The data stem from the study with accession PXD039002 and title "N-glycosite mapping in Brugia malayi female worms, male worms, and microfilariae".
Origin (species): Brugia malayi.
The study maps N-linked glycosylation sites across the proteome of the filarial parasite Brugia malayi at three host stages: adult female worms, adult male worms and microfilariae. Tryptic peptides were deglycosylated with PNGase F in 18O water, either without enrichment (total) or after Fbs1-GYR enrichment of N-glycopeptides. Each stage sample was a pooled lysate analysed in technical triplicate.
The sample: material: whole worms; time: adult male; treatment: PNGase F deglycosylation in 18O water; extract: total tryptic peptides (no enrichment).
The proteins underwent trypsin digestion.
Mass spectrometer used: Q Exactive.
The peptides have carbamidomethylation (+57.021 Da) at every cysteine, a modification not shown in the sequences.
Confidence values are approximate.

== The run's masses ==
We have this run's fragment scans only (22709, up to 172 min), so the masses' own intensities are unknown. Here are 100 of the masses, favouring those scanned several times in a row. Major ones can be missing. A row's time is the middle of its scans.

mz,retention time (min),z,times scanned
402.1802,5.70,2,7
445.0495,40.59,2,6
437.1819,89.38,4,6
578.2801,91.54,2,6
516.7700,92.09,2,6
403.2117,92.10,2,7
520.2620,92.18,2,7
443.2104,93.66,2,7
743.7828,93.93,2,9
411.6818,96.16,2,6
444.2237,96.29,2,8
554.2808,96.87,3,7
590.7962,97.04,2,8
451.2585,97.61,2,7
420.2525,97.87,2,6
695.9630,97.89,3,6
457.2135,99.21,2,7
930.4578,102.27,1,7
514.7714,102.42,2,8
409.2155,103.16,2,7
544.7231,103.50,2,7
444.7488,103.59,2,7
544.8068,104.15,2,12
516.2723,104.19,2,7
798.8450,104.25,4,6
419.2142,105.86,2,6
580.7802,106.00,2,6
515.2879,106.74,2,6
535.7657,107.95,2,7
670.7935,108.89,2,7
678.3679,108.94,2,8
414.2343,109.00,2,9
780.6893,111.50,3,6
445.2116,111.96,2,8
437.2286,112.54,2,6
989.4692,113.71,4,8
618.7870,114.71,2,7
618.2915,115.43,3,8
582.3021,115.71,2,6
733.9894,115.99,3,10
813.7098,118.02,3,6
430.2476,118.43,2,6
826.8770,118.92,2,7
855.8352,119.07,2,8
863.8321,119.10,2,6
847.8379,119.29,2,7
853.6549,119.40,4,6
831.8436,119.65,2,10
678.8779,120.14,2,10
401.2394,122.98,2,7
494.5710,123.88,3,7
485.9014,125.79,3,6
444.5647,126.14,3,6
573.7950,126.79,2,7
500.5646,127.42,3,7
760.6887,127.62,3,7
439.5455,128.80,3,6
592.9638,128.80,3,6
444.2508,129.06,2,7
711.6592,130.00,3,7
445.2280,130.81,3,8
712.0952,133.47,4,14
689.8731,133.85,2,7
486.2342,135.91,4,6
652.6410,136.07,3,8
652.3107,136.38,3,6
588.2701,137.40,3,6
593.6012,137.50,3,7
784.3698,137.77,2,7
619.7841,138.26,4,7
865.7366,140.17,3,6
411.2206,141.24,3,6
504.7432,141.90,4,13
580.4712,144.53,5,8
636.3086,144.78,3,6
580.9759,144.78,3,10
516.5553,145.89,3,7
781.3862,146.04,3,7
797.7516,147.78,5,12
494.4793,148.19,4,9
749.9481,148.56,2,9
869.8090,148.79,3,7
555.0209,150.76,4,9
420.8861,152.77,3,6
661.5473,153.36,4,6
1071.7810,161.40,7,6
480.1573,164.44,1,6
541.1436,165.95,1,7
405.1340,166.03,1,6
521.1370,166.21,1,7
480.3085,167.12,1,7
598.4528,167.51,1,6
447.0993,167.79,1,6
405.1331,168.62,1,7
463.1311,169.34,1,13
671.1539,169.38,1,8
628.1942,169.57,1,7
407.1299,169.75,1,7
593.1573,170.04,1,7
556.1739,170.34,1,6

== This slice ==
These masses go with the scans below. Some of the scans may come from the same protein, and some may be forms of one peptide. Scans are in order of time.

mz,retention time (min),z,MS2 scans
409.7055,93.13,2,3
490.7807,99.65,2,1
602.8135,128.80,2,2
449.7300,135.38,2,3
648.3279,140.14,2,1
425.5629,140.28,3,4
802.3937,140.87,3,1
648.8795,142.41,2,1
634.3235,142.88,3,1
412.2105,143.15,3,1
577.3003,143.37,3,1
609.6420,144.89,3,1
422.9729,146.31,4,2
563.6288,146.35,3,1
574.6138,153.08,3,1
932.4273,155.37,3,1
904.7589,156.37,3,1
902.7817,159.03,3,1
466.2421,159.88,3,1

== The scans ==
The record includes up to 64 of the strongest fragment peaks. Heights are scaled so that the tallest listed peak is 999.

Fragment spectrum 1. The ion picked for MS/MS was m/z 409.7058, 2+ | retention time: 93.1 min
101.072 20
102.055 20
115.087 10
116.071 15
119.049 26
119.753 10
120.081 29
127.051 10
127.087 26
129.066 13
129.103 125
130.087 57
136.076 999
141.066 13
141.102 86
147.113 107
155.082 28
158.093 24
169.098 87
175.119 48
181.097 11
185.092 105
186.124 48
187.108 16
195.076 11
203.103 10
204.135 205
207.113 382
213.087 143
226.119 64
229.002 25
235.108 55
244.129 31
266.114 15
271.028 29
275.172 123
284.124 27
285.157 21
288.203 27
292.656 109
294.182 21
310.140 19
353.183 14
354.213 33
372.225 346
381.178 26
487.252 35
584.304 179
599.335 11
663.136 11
Annotation:
m/z 101.07: internal-AG-28
m/z 129.07: internal-AG
m/z 129.10: y1-18
m/z 130.09: y1-17
m/z 136.08: immonium Y
m/z 141.10: internal-PA-28
m/z 147.11: y1
m/z 169.10: internal-PA
m/z 185.09: internal-PD-28
m/z 186.12: y2-18
m/z 187.11: y2-17
m/z 204.14: y2
m/z 207.11: a2
m/z 213.09: internal-PD
m/z 226.12: internal-PAG
m/z 235.11: b2
m/z 244.13: y5(2+)
m/z 275.17: y3
m/z 284.12: internal-DPA
m/z 292.66: y6(2+)
m/z 310.14: internal-PDP
m/z 354.21: y4-18
m/z 372.23: y4
m/z 381.18: internal-PDPA
m/z 487.25: y5
m/z 584.30: y6
Proposed peptides:
- AYPDPAGK: 99%

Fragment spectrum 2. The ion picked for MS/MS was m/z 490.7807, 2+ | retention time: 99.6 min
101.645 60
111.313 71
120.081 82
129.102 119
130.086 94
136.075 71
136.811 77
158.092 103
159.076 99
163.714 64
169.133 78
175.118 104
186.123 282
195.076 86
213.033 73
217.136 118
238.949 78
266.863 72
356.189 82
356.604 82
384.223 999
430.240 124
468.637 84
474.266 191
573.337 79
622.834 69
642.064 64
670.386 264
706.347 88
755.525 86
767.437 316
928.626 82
Annotation:
m/z 158.09: y1-17
m/z 175.12: y1
m/z 186.12: a2
m/z 356.19: y3-17
m/z 384.22: y7(2+)
m/z 474.27: y4
m/z 573.34: y5
m/z 670.39: y6
m/z 767.44: y7
Proposed peptides:
- NVPPVTPTR: 99%

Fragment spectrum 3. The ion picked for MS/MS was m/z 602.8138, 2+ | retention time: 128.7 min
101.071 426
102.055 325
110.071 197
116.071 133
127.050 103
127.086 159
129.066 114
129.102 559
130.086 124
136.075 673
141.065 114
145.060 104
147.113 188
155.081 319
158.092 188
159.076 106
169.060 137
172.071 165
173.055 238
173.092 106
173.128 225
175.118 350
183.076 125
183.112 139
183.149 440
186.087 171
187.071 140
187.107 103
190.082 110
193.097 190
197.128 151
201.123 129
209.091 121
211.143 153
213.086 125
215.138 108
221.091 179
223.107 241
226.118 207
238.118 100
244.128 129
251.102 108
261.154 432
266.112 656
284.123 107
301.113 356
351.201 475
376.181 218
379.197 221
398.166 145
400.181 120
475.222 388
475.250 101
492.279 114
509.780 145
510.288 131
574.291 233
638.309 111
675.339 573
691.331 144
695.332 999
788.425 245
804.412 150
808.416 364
Annotation:
m/z 102.06: a1
m/z 129.10: y1-18
m/z 130.09: y1-17
m/z 136.08: immonium Y
m/z 147.11: y1
m/z 159.08: a2
m/z 169.06: b2-18
m/z 187.07: b2
m/z 244.13: y2-17
m/z 261.15: y2
m/z 266.11: b3-18
m/z 284.12: b3
m/z 376.18: y3
m/z 379.20: b4-18
m/z 475.25: y4
m/z 492.28: b5-18
m/z 509.78: y9(2+)
m/z 510.29: b5
m/z 638.31: y5
m/z 695.33: y6
m/z 808.42: y7
Proposed peptides:
- EGPLLGYVDNK: 99%

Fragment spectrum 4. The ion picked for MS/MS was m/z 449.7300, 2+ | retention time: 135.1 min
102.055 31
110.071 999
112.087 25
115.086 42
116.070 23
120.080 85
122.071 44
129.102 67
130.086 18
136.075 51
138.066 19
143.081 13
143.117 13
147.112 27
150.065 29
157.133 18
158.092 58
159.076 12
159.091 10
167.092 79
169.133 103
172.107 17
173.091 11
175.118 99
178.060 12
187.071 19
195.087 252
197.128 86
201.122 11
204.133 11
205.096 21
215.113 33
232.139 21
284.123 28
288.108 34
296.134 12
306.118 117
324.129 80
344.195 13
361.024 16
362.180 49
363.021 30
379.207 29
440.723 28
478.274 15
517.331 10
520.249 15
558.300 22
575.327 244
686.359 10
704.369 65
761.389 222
Annotation:
m/z 102.06: immonium E
m/z 110.07: immonium H
m/z 112.09: immonium R-17
m/z 120.08: immonium F
m/z 158.09: y1-17
m/z 159.08: internal-GE-28
m/z 167.09: a2
m/z 169.13: internal-PV-28
m/z 175.12: y1
m/z 187.07: internal-GE
m/z 195.09: b2
m/z 197.13: internal-PV
m/z 205.10: internal-FG
m/z 215.11: y2-17
m/z 232.14: y2
m/z 284.12: internal-GEP
m/z 296.13: a3
m/z 306.12: b3-18
m/z 324.13: b3
m/z 344.20: internal-PVF
m/z 362.18: y3-17
m/z 379.21: y3
m/z 440.72: precursor-18(2+)
m/z 478.27: y4
m/z 520.25: b5
m/z 558.30: y5-17
m/z 575.33: y5
m/z 686.36: y6-18
m/z 704.37: y6
m/z 761.39: y7
Proposed peptides:
- HGEPVFGR: 99%

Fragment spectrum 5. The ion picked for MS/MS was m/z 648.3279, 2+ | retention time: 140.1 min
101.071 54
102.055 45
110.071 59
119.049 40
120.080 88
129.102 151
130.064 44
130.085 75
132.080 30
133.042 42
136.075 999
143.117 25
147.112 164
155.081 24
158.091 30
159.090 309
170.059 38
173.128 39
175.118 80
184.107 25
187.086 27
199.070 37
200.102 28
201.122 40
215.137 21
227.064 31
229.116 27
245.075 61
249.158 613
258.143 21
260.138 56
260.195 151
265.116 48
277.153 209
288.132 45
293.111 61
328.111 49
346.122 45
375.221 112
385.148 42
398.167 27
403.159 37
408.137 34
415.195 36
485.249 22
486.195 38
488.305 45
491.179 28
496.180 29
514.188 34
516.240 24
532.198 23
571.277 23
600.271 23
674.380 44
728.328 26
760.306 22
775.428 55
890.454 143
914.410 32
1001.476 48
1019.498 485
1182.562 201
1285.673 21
Annotation:
m/z 102.06: immonium E
m/z 129.10: y1-18
m/z 130.09: y1-17
m/z 136.08: immonium Y
m/z 147.11: y1
m/z 159.09: immonium W
m/z 201.12: internal-ID-28
m/z 227.06: internal-ED-18
m/z 229.12: internal-ID
m/z 245.08: internal-ED
m/z 249.16: a2
m/z 260.14: internal-TW-28
m/z 260.20: y2
m/z 265.12: internal-YE-28
m/z 277.15: b2
m/z 288.13: internal-TW
m/z 293.11: internal-YE
m/z 328.11: internal-EDT-18
m/z 346.12: internal-EDT
m/z 375.22: y3
m/z 385.15: internal-DTW-18
m/z 403.16: internal-DTW
m/z 408.14: internal-YED
m/z 415.20: internal-WID
m/z 488.31: y4
m/z 516.24: internal-DTWI
m/z 532.20: internal-EDTW
m/z 674.38: y5
m/z 775.43: y6
m/z 890.45: y7
m/z 1019.50: y8
m/z 1182.56: y9
Proposed peptides:
- IYEDTWIDLK: 99%

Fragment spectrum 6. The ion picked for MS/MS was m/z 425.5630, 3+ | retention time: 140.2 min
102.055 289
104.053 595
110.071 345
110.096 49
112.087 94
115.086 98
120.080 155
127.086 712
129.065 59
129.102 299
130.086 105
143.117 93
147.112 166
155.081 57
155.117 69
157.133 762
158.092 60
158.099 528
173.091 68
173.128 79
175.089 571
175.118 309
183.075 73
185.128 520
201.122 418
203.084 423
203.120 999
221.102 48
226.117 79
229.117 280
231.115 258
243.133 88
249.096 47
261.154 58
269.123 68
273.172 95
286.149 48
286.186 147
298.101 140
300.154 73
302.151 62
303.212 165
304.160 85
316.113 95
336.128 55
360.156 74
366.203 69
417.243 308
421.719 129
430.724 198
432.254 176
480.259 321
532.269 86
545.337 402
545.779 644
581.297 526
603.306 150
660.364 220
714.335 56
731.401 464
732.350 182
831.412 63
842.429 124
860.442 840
Annotation: -
Proposed peptides: none found

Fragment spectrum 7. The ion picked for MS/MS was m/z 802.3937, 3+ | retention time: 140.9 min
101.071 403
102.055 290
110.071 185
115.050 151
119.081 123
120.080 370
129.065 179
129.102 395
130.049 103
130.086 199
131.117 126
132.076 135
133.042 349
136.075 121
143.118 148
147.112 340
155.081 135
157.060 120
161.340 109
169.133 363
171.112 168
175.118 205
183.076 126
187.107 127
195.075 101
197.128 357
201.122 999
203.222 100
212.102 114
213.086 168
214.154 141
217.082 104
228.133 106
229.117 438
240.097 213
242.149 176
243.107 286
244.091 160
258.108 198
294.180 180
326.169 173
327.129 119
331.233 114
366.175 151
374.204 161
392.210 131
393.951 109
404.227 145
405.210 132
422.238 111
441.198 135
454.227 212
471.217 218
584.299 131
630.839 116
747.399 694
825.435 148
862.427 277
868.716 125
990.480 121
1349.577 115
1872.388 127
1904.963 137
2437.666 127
Annotation:
m/z 101.07: immonium Q
m/z 102.06: immonium E
m/z 120.08: immonium F
m/z 129.10: y1-18
m/z 130.09: y1-17
m/z 133.04: immonium C(cam)
m/z 147.11: y1
m/z 201.12: a2
m/z 228.13: internal-LGG
m/z 229.12: b2
m/z 243.11: internal-GGQ
m/z 294.18: y2
m/z 326.17: internal-PVE
m/z 374.20: y6(2+)
m/z 404.23: y3-18
m/z 405.21: y3-17
m/z 422.24: y3
m/z 441.20: internal-DPVE
m/z 454.23: internal-PVEQ
m/z 471.22: b5
m/z 584.30: b6
m/z 747.40: y6
m/z 825.44: b8
m/z 862.43: y7
m/z 990.48: y8
Proposed peptides:
- DLGGQIQILTCSEQDPVEQFK: 99%

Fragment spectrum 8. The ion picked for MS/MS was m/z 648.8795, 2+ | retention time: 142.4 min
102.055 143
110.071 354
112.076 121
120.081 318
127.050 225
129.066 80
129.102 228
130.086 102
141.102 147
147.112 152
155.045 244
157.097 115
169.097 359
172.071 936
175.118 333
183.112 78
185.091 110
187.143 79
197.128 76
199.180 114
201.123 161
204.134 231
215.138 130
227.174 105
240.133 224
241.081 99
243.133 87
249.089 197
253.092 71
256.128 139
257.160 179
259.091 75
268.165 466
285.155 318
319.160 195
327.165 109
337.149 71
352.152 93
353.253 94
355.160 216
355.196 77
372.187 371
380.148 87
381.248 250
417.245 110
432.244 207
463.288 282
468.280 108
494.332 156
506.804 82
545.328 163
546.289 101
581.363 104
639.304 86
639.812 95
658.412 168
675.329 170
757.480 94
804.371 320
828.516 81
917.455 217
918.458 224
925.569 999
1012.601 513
Annotation:
m/z 129.10: y1-18
m/z 130.09: y1-17
m/z 141.10: internal-PA-28
m/z 147.11: y1
m/z 155.05: b2-17
m/z 157.10: internal-SP-28
m/z 169.10: internal-PA
m/z 172.07: b2
m/z 183.11: internal-IS-18
m/z 185.09: internal-SP
m/z 199.18: internal-LI-28
m/z 201.12: internal-IS
m/z 204.13: y2
m/z 227.17: internal-LI
m/z 256.13: internal-SPA
m/z 257.16: a3
m/z 268.17: internal-PAV
m/z 285.16: b3
m/z 319.16: y3
m/z 355.16: b4-17
m/z 355.20: internal-SPAV
m/z 372.19: b4
m/z 381.25: internal-PAVL
m/z 432.24: y4
m/z 463.29: y9(2+)
m/z 494.33: internal-PAVLI
m/z 506.80: y10(2+)
m/z 545.33: y5
m/z 658.41: y6
m/z 757.48: y7
m/z 828.52: y8
m/z 925.57: y9
m/z 1012.60: y10
Proposed peptides:
- GNISPAVLIIDGK: 99%

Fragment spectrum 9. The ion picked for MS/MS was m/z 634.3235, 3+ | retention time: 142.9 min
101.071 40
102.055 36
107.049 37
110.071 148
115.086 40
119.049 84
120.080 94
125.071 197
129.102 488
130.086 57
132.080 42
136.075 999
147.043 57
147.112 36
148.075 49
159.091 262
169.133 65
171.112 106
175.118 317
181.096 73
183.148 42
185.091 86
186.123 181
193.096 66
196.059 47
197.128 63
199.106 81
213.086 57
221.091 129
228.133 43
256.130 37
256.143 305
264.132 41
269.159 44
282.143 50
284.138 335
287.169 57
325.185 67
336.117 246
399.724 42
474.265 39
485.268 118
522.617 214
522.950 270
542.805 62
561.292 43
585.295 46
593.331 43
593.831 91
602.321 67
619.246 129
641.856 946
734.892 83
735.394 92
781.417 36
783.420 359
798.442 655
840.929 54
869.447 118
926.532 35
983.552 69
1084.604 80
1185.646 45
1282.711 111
Annotation:
m/z 101.07: immonium Q
m/z 136.08: immonium Y
m/z 159.09: immonium W
m/z 169.13: internal-PV-28
m/z 171.11: internal-PT-28
m/z 175.12: y1
m/z 181.10: internal-PT-18
m/z 185.09: internal-DP-28
m/z 186.12: internal-GK
m/z 193.10: a2
m/z 197.13: internal-PV
m/z 199.11: internal-PT
m/z 213.09: internal-DP
m/z 221.09: b2
m/z 228.13: internal-VQ
m/z 256.14: internal-PW-28
m/z 269.16: internal-TGK-18
m/z 284.14: internal-PW
m/z 287.17: internal-TGK
m/z 325.19: internal-PVQ
m/z 336.12: b3
m/z 399.72: y7(2+)
m/z 474.27: y4
m/z 485.27: internal-PTTGK
m/z 522.62: y14(3+)
m/z 522.95: y14(3+) isotope
m/z 542.81: y10(2+)
m/z 585.30: y5-17
m/z 593.33: y11(2+)
m/z 602.32: y5
m/z 619.25: b5
m/z 641.86: y12(2+)
m/z 734.89: y13(2+)
m/z 735.39: y13(2+) isotope
m/z 781.42: y7-17
m/z 783.42: y14(2+)
m/z 798.44: y7
m/z 840.93: y15(2+)
m/z 869.45: y16(2+)
m/z 926.53: y8
m/z 983.55: y9
m/z 1084.60: y10
m/z 1185.65: y11
m/z 1282.71: y12
Proposed peptides:
- YGDPWPTTGKPVQALDR: 99%

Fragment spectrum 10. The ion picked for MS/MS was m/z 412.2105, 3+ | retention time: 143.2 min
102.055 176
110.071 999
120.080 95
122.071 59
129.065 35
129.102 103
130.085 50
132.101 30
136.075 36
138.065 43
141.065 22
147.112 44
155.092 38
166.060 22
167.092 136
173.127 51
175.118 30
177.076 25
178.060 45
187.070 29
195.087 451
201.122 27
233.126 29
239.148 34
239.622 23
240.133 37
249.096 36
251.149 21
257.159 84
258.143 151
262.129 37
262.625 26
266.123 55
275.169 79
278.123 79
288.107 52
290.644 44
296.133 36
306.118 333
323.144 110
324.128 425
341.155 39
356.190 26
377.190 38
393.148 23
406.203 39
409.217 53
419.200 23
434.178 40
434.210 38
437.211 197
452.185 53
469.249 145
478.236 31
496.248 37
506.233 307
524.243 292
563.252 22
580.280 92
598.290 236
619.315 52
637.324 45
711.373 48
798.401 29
Annotation:
m/z 102.06: immonium E
m/z 110.07: immonium H
m/z 129.10: y1-18
m/z 130.09: y1-17
m/z 147.11: y1
m/z 167.09: a2
m/z 173.13: internal-LS-28
m/z 177.08: b2-18
m/z 187.07: internal-GE
m/z 195.09: b2
m/z 201.12: internal-LS
m/z 257.16: y2-18
m/z 258.14: y2-17
m/z 262.63: b5(2+)
m/z 266.12: internal-HQ
m/z 275.17: y2
m/z 290.64: y5-18(2+)
m/z 296.13: a3
m/z 306.12: b3-18
m/z 323.14: internal-GHQ
m/z 324.13: b3
m/z 356.19: y6(2+)
m/z 406.20: precursor-18(3+)
m/z 409.22: a4
m/z 419.20: b4-18
m/z 437.21: b4
m/z 452.19: internal-EGHQ
m/z 469.25: y4
m/z 496.25: a5
m/z 506.23: b5-18
m/z 524.24: b5
m/z 580.28: y5-18
m/z 598.29: y5
m/z 619.32: b6-18
m/z 637.32: b6
m/z 711.37: y6
m/z 798.40: y7
Proposed peptides:
- HGELSIEGHQK: 99%

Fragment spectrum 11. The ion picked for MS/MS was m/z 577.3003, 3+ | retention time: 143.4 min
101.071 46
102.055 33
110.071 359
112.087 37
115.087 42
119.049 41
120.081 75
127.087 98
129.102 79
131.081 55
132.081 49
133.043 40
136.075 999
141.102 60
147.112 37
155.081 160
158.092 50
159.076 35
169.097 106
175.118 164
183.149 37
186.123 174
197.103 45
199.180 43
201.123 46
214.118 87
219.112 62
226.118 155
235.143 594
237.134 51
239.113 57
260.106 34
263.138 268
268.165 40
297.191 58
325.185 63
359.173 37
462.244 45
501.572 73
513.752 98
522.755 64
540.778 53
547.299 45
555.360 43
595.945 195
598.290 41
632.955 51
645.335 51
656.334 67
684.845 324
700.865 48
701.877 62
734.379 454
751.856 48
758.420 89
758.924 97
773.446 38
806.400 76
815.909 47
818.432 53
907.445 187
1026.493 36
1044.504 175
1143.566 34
Annotation:
m/z 110.07: immonium H
m/z 112.09: immonium R-17
m/z 127.09: internal-GP-28
m/z 133.04: immonium C(cam)
m/z 136.08: immonium Y
m/z 141.10: internal-PA-28
m/z 155.08: internal-GP
m/z 158.09: y1-17
m/z 169.10: internal-PA
m/z 175.12: y1
m/z 226.12: internal-GPA
m/z 235.14: a2
m/z 237.13: internal-VH
m/z 239.11: internal-HT
m/z 260.11: internal-CV
m/z 263.14: b2
m/z 268.17: internal-PAV
m/z 325.19: internal-VGPA
m/z 359.17: internal-CVV
m/z 513.75: y8-18(2+)
m/z 522.76: y8(2+)
m/z 547.30: y4
m/z 656.33: y11(2+)
m/z 684.85: y12(2+)
m/z 734.38: y13(2+)
m/z 806.40: y6
m/z 815.91: y14(2+)
m/z 907.45: y7
m/z 1026.49: y8-18
m/z 1044.50: y8
m/z 1143.57: y9
Proposed peptides:
- VYVGPAVHTCVVLCR: 99%

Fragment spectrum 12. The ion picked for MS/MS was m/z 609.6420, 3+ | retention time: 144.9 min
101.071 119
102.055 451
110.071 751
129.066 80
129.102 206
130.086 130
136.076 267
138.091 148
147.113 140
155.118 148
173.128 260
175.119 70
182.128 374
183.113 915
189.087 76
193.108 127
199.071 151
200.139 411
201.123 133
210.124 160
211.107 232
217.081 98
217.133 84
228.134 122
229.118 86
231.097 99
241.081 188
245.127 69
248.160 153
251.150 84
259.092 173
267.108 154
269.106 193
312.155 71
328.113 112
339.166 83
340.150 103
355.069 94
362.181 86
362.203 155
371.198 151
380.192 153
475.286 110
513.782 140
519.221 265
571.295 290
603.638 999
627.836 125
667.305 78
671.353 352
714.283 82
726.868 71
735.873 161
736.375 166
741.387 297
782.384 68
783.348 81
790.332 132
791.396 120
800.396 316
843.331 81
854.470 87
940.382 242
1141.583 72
Annotation:
m/z 101.07: a1
m/z 102.06: immonium E
m/z 110.07: immonium H
m/z 129.10: y1-18
m/z 130.09: y1-17
m/z 147.11: y1
m/z 173.13: internal-SI-28
m/z 183.11: internal-SI-18
m/z 189.09: internal-ES-28
m/z 199.07: internal-ES-18
m/z 200.14: a2
m/z 201.12: internal-SI
m/z 210.12: b2-18
m/z 211.11: b2-17
m/z 217.08: internal-ES
m/z 228.13: b2
m/z 229.12: internal-VE
m/z 231.10: internal-EE-28
m/z 241.08: internal-EE-18
m/z 248.16: y2
m/z 251.15: internal-LH
m/z 259.09: internal-EE
m/z 267.11: internal-HE
m/z 339.17: b3-18
m/z 340.15: b3-17
m/z 362.18: internal-LHE-18
m/z 362.20: y3
m/z 371.20: y6(2+)
m/z 380.19: internal-LHE
m/z 475.29: y4
m/z 513.78: y9(2+)
m/z 571.30: y10(2+)
m/z 603.64: precursor-18(3+)
m/z 627.84: y11(2+)
m/z 671.35: y12(2+)
m/z 726.87: y13-18(2+)
m/z 735.87: y13(2+)
m/z 736.38: y13(2+) isotope
m/z 741.39: y6
m/z 783.35: b7-18
m/z 791.40: y14-18(2+)
m/z 800.40: y14(2+)
m/z 854.47: y7
m/z 1141.58: y10
Proposed peptides:
- QVEESIDTALHEINTK: 99%

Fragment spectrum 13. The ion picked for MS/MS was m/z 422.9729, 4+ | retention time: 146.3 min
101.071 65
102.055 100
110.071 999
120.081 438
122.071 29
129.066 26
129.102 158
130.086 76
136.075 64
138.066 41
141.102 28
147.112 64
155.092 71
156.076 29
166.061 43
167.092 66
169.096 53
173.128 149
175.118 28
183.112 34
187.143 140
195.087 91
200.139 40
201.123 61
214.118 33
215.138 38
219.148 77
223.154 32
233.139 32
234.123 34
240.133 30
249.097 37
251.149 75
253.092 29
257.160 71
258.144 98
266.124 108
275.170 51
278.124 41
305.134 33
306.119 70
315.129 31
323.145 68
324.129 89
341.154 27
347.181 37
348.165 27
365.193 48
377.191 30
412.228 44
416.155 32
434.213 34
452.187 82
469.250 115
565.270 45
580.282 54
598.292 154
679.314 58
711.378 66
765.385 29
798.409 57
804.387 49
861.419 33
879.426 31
Annotation:
m/z 101.07: immonium Q
m/z 102.06: immonium E
m/z 110.07: immonium H
m/z 129.10: y1-18
m/z 130.09: y1-17
m/z 147.11: y1
m/z 214.12: b2
m/z 257.16: y2-18
m/z 258.14: y2-17
m/z 275.17: y2
m/z 306.12: internal-EGH-18
m/z 315.13: internal-QGE
m/z 323.15: internal-HQG
m/z 324.13: internal-EGH
m/z 365.19: internal-NLH
m/z 412.23: y3
m/z 452.19: internal-HQGE
m/z 469.25: y4
m/z 580.28: y5-18
m/z 598.29: y5
m/z 711.38: y6
m/z 798.41: y7
Proposed peptides:
- VNLHQGELSIEGHQK: 99%

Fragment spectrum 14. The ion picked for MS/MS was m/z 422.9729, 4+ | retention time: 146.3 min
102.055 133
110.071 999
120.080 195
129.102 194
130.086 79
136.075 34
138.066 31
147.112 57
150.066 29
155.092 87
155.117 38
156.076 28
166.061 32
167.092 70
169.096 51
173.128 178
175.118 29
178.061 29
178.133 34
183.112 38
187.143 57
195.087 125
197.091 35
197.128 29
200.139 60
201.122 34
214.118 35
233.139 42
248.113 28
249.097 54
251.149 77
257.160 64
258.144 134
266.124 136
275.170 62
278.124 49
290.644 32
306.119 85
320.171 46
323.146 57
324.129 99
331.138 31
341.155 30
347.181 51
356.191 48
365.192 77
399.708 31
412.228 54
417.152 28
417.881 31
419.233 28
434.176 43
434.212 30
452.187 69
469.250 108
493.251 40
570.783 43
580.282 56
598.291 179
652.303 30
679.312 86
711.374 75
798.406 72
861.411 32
Same precursor as scan 13 and at about the same time. Recurring here: scan 13's b2, y1, y2, y3, y4, y5, y6 and y7.
Annotation:
m/z 102.06: immonium E
m/z 110.07: immonium H
m/z 129.10: y1-18
m/z 130.09: y1-17
m/z 147.11: y1
m/z 167.09: internal-GH-28
m/z 173.13: internal-LS-28
m/z 183.11: internal-LS-18
m/z 195.09: internal-GH
m/z 197.09: b2-17
m/z 201.12: internal-LS
m/z 214.12: b2
m/z 251.15: internal-LH
m/z 257.16: y2-18
m/z 258.14: y2-17
m/z 266.12: internal-HQ
m/z 275.17: y2
m/z 290.64: y5-18(2+)
m/z 306.12: internal-EGH-18
m/z 323.15: internal-HQG
m/z 324.13: internal-EGH
m/z 356.19: y6(2+)
m/z 365.19: internal-NLH
m/z 399.71: y7(2+)
m/z 412.23: y3
m/z 452.19: internal-HQGE
m/z 469.25: y4
m/z 493.25: internal-NLHQ
m/z 580.28: y5-18
m/z 598.29: y5
m/z 711.37: y6
m/z 798.41: y7
Proposed peptides:
- VNLHQGELSIEGHQK: 99%

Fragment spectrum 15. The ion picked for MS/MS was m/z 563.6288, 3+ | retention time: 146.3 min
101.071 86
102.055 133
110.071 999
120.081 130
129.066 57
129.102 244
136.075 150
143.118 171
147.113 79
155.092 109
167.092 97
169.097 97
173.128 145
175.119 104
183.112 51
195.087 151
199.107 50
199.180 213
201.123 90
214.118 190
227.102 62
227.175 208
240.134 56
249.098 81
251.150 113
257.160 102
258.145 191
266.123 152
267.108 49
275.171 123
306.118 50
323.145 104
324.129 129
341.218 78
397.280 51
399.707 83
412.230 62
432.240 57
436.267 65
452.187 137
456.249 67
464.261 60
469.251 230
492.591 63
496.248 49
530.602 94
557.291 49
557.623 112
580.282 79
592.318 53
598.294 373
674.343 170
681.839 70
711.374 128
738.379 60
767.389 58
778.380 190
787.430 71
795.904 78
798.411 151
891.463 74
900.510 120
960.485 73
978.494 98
The same neutral mass as scan 13, at another charge and at about the same time. Recurring here: that scan's b2, y1, y2, y3, y4, y5, y6 and y7.
Annotation:
m/z 101.07: immonium Q
m/z 102.06: immonium E
m/z 110.07: immonium H
m/z 129.10: y1-18
m/z 147.11: y1
m/z 167.09: internal-GH-28
m/z 173.13: internal-LS-28
m/z 183.11: internal-LS-18
m/z 195.09: internal-GH
m/z 201.12: internal-LS
m/z 214.12: b2
m/z 251.15: internal-LH
m/z 257.16: y2-18
m/z 258.15: y2-17
m/z 266.12: internal-HQ
m/z 275.17: y2
m/z 306.12: internal-EGH-18
m/z 323.15: internal-HQG
m/z 324.13: internal-EGH
m/z 399.71: y7(2+)
m/z 412.23: y3
m/z 436.27: a4
m/z 452.19: internal-HQGE
m/z 456.25: y8(2+)
m/z 464.26: b4
m/z 469.25: y4
m/z 492.59: y13(3+)
m/z 530.60: y14(3+)
m/z 557.62: precursor-18(3+)
m/z 580.28: y5-18
m/z 592.32: b5
m/z 598.29: y5
m/z 681.84: y12(2+)
m/z 711.37: y6
m/z 738.38: y13(2+)
m/z 778.38: b7
m/z 798.41: y7
m/z 891.46: b8
m/z 960.49: b9-18
m/z 978.49: b9
Proposed peptides:
- VNLHQGELSIEGHQK: 99%

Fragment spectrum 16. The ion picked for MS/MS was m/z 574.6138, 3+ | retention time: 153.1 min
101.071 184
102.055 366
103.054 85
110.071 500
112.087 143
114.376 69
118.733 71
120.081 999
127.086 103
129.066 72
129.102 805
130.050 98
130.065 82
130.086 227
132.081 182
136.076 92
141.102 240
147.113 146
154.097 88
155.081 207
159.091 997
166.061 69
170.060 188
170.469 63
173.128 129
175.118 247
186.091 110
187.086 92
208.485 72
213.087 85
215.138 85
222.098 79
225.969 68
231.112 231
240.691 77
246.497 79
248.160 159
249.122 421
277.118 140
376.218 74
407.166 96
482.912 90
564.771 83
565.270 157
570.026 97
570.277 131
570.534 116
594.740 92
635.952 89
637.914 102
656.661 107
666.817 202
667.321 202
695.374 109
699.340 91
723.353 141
Annotation:
m/z 101.07: immonium Q
m/z 102.06: a1
m/z 110.07: immonium H
m/z 120.08: immonium F
m/z 129.10: y1-18
m/z 130.09: y1-17
m/z 147.11: y1
m/z 159.09: immonium W
m/z 248.16: y2
m/z 249.12: a2
m/z 277.12: b2
m/z 376.22: y3
m/z 564.77: y10-18(2+)
m/z 565.27: y10-17(2+)
m/z 666.82: y11(2+)
m/z 667.32: y11(2+) isotope
m/z 695.37: y6
m/z 723.35: y12(2+)
Proposed peptides:
- EFLWQEGHTAFQTK: 80%

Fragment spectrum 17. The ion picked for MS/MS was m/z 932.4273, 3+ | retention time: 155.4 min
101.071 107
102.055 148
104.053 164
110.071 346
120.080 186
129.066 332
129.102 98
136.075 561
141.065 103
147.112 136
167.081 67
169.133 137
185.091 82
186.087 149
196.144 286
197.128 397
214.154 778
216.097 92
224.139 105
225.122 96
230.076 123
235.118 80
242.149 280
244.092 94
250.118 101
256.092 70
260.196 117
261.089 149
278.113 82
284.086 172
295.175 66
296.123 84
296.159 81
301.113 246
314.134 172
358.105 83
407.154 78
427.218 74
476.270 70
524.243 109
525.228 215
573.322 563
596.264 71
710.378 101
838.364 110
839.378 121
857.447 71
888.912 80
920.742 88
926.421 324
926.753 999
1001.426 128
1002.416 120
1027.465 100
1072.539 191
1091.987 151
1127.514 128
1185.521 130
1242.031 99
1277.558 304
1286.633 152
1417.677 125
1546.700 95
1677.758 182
Annotation:
m/z 101.07: a1
m/z 102.06: immonium E
m/z 104.05: immonium M
m/z 110.07: immonium H
m/z 120.08: immonium F
m/z 129.10: y1-18
m/z 136.08: immonium Y
m/z 147.11: y1
m/z 167.08: internal-PS-18
m/z 185.09: internal-PS
m/z 186.09: internal-AN
m/z 214.15: a2
m/z 216.10: internal-SQ
m/z 224.14: b2-18
m/z 225.12: b2-17
m/z 230.08: internal-ND
m/z 235.12: internal-HP
m/z 242.15: b2
m/z 244.09: internal-EN
m/z 250.12: internal-NY-28
m/z 260.20: y2
m/z 261.09: internal-ME
m/z 278.11: internal-NY
m/z 295.18: b3-18
m/z 296.12: internal-PSE-18
m/z 296.16: b3-17
m/z 301.11: internal-AND
m/z 314.13: internal-PSE
m/z 407.15: internal-ENY
m/z 427.22: internal-PSEL
m/z 476.27: y4
m/z 524.24: b5-18
m/z 525.23: b5-17
m/z 573.32: y5
m/z 596.26: b6-17
m/z 710.38: y6
m/z 838.36: b8-18
m/z 839.38: y14(2+)
m/z 857.45: y7
m/z 888.91: y15(2+)
m/z 926.42: precursor-18(3+)
m/z 926.75: precursor-17(3+)
m/z 1001.43: b9-18
m/z 1002.42: b9-17
m/z 1027.47: y17(2+)
m/z 1072.54: y9
m/z 1091.99: y18(2+)
m/z 1127.51: y19(2+)
m/z 1242.03: y21(2+)
m/z 1277.56: y22(2+)
m/z 1286.63: y11
m/z 1417.68: y12
m/z 1546.70: y13
m/z 1677.76: y14
Proposed peptides:
- QIANDAENYVMEMDVSQFHPSELK: 99%

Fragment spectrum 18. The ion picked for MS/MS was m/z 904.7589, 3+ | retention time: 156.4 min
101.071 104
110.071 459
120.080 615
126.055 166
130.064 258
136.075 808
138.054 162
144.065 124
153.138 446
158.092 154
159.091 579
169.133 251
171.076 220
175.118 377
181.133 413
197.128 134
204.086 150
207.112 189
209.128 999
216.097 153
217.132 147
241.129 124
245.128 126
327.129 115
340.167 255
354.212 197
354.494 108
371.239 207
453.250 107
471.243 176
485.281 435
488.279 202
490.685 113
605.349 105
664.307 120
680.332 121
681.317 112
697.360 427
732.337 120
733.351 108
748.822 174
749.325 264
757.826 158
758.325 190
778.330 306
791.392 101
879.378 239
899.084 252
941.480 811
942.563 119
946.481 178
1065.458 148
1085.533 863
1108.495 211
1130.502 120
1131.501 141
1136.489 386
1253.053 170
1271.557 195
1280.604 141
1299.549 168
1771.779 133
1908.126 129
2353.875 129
Annotation:
m/z 120.08: immonium F
m/z 136.08: immonium Y
m/z 158.09: y1-17
m/z 159.09: immonium W
m/z 169.13: internal-PV-28
m/z 175.12: y1
m/z 197.13: internal-PV
m/z 216.10: internal-NT
m/z 217.13: internal-PF-28
m/z 241.13: b2-17
m/z 245.13: internal-PF
m/z 327.13: internal-PDN
m/z 354.21: y3-17
m/z 371.24: y3
m/z 471.24: y8(2+)
m/z 485.28: y4
m/z 680.33: y6-17
m/z 697.36: y6
m/z 748.82: b12-18(2+)
m/z 749.33: b12-18(2+) isotope
m/z 757.83: b12(2+)
m/z 758.33: b12(2+) isotope
m/z 778.33: b6
m/z 879.38: b7
m/z 899.08: precursor-17(3+)
m/z 941.48: y8
m/z 1065.46: b8
m/z 1085.53: y10
m/z 1108.50: a9
m/z 1136.49: b9
m/z 1271.56: a10
m/z 1299.55: b10
m/z 1771.78: b15
Proposed peptides:
- TREFEDTWAYNTIGSPFPDNPVR: 99%

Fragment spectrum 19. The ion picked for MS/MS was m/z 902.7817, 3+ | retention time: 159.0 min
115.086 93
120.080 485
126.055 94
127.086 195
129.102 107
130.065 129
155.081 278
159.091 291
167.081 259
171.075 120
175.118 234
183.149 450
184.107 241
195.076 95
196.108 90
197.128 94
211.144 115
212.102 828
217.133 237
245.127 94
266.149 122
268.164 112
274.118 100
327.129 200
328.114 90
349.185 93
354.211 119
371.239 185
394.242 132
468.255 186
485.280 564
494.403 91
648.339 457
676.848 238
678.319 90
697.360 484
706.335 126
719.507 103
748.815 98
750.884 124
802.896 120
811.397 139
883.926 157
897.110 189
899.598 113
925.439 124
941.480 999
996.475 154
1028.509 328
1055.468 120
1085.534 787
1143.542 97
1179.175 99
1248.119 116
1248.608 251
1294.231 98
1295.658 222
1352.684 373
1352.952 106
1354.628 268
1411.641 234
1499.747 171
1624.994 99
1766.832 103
Annotation:
m/z 120.08: immonium F
m/z 127.09: internal-GP-28
m/z 155.08: internal-GP
m/z 159.09: immonium W
m/z 175.12: y1
m/z 183.15: internal-PI-28
m/z 184.11: a2
m/z 195.08: b2-17
m/z 197.13: internal-PV
m/z 211.14: internal-PI
m/z 212.10: b2
m/z 217.13: internal-PF-28
m/z 245.13: internal-PF
m/z 266.15: internal-PPA
m/z 268.16: internal-GPI
m/z 327.13: internal-PDN
m/z 349.19: y6(2+)
m/z 354.21: y3-17
m/z 371.24: y3
m/z 394.24: internal-PPAK
m/z 468.26: y4-17
m/z 485.28: y4
m/z 648.34: y12(2+)
m/z 676.85: y13(2+)
m/z 697.36: y6
m/z 706.34: b13(2+)
m/z 802.90: b15-17(2+)
m/z 811.40: b15(2+)
m/z 897.11: precursor-17(3+)
m/z 941.48: y8
m/z 996.48: b19-18(2+)
m/z 1028.51: y9
m/z 1085.53: y10
m/z 1248.12: y23(2+)
m/z 1295.66: y12
m/z 1352.68: y13
m/z 1354.63: b12
m/z 1411.64: b13
m/z 1499.75: y14
Proposed peptides:
- PNPPAKEDTWAFGPIGSPFPDNPVR: 90%

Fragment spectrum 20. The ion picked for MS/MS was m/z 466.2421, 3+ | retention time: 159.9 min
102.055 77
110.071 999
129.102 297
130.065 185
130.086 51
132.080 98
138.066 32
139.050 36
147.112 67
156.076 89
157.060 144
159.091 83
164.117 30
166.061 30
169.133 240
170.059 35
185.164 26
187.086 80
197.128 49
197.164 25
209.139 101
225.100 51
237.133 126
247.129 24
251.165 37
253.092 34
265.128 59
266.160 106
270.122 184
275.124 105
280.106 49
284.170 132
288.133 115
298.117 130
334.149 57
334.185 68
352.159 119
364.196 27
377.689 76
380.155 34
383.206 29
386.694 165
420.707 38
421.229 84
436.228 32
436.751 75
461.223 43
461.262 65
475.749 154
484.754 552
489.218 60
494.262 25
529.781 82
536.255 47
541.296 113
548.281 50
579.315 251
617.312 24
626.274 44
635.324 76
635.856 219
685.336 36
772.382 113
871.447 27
Annotation:
m/z 102.06: a1
m/z 110.07: immonium H
m/z 129.10: y1-18
m/z 130.09: y1-17
m/z 147.11: y1
m/z 159.09: immonium W
m/z 169.13: internal-PV-28
m/z 197.13: internal-PV
m/z 209.14: internal-VH-28
m/z 237.13: internal-VH
m/z 247.13: internal-HH-28
m/z 253.09: internal-DH
m/z 266.16: y2-18
m/z 275.12: internal-HH
m/z 284.17: y2
m/z 288.13: a2
m/z 298.12: b2-18
m/z 334.19: internal-PVH
m/z 352.16: internal-HVD
m/z 377.69: y6-18(2+)
m/z 386.69: y6(2+)
m/z 421.23: y3
m/z 436.23: y7(2+)
m/z 475.75: y8-18(2+)
m/z 484.75: y8(2+)
m/z 489.22: internal-HVDH
m/z 536.26: y4
m/z 541.30: y9(2+)
m/z 548.28: internal-PVHVD
m/z 617.31: y5-18
m/z 635.32: y5
m/z 685.34: internal-PVHVDH
m/z 772.38: y6
m/z 871.45: y7
Proposed peptides:
- EWIPVHVDHHK: 99%

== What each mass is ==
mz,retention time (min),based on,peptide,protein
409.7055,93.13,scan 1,AYPDPAGK,Bm7438 (A0A0K0JSF1)
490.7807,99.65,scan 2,NVPPVTPTR,Bm8691 (A0A1P6CGT9)
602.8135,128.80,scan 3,EGPLLGYVDNK,Bm2657 (A0A0H5S380)
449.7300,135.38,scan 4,HGEPVFGR,Bm7438 (A0A0K0JSF1)
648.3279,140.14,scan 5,IYEDTWIDLK,Bm7438 (A0A0K0JSF1)
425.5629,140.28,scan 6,no label,-
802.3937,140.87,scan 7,DLGGQIQILTCSEQDPVEQFK,Bm7438 (A0A0K0JSF1)
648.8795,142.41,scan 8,GNISPAVLIIDGK,Bm2657 (A0A0H5S380)
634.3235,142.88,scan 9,YGDPWPTTGKPVQALDR,Bm2657 (A0A0H5S380)
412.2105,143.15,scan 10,HGELSIEGHQK,a variant or close relative of Bm8691 (A0A1P6CGT9)
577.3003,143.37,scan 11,VYVGPAVHTCVVLCR,Bm2657 (A0A0H5S380)
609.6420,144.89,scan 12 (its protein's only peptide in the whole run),QVEESIDTALHEINTK,GCS light chain (A0A0K0J8R1) (rests on one peptide)
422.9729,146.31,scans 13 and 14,VNLHQGELSIEGHQK,Bm8691 (A0A1P6CGT9)
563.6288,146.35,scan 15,VNLHQGELSIEGHQK,Bm8691 (A0A1P6CGT9)
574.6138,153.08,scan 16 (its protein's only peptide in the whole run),EFLWQEGHTAFQTK (uncertain),"Bma-pars-1.1, if the peptide is right (rests on one peptide)"
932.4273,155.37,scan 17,QIANDAENYVMEMDVSQFHPSELK,Bm8691 (A0A1P6CGT9)
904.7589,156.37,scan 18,TREFEDTWAYNTIGSPFPDNPVR,Bm7438 (A0A0K0JSF1)
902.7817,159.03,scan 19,PNPPAKEDTWAFGPIGSPFPDNPVR,Bm2657 (A0A0H5S380)
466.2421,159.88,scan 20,EWIPVHVDHHK,Bm2657 (A0A0H5S380)

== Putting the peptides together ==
- Scans 1, 4, 5, 7 and 18: 5 peptides of Bm7438 (Bm7438, A0A0K0JSF1). These scans cover residues 2-24, 70-90, 177-186 and 223-238 of its 348 residues.
- Scans 2, 10, 13, 14, 15 and 17: 4 peptides of Bm8691 (Bm8691, A0A1P6CGT9) or of its close relatives.
- Scans 3, 8, 9, 11, 19 and 20: 6 peptides of Bm2657 (Bm2657, A0A0H5S380). These scans cover residues 2-26, 127-137, 200-216, 299-322 and 345-359 of its 368 residues.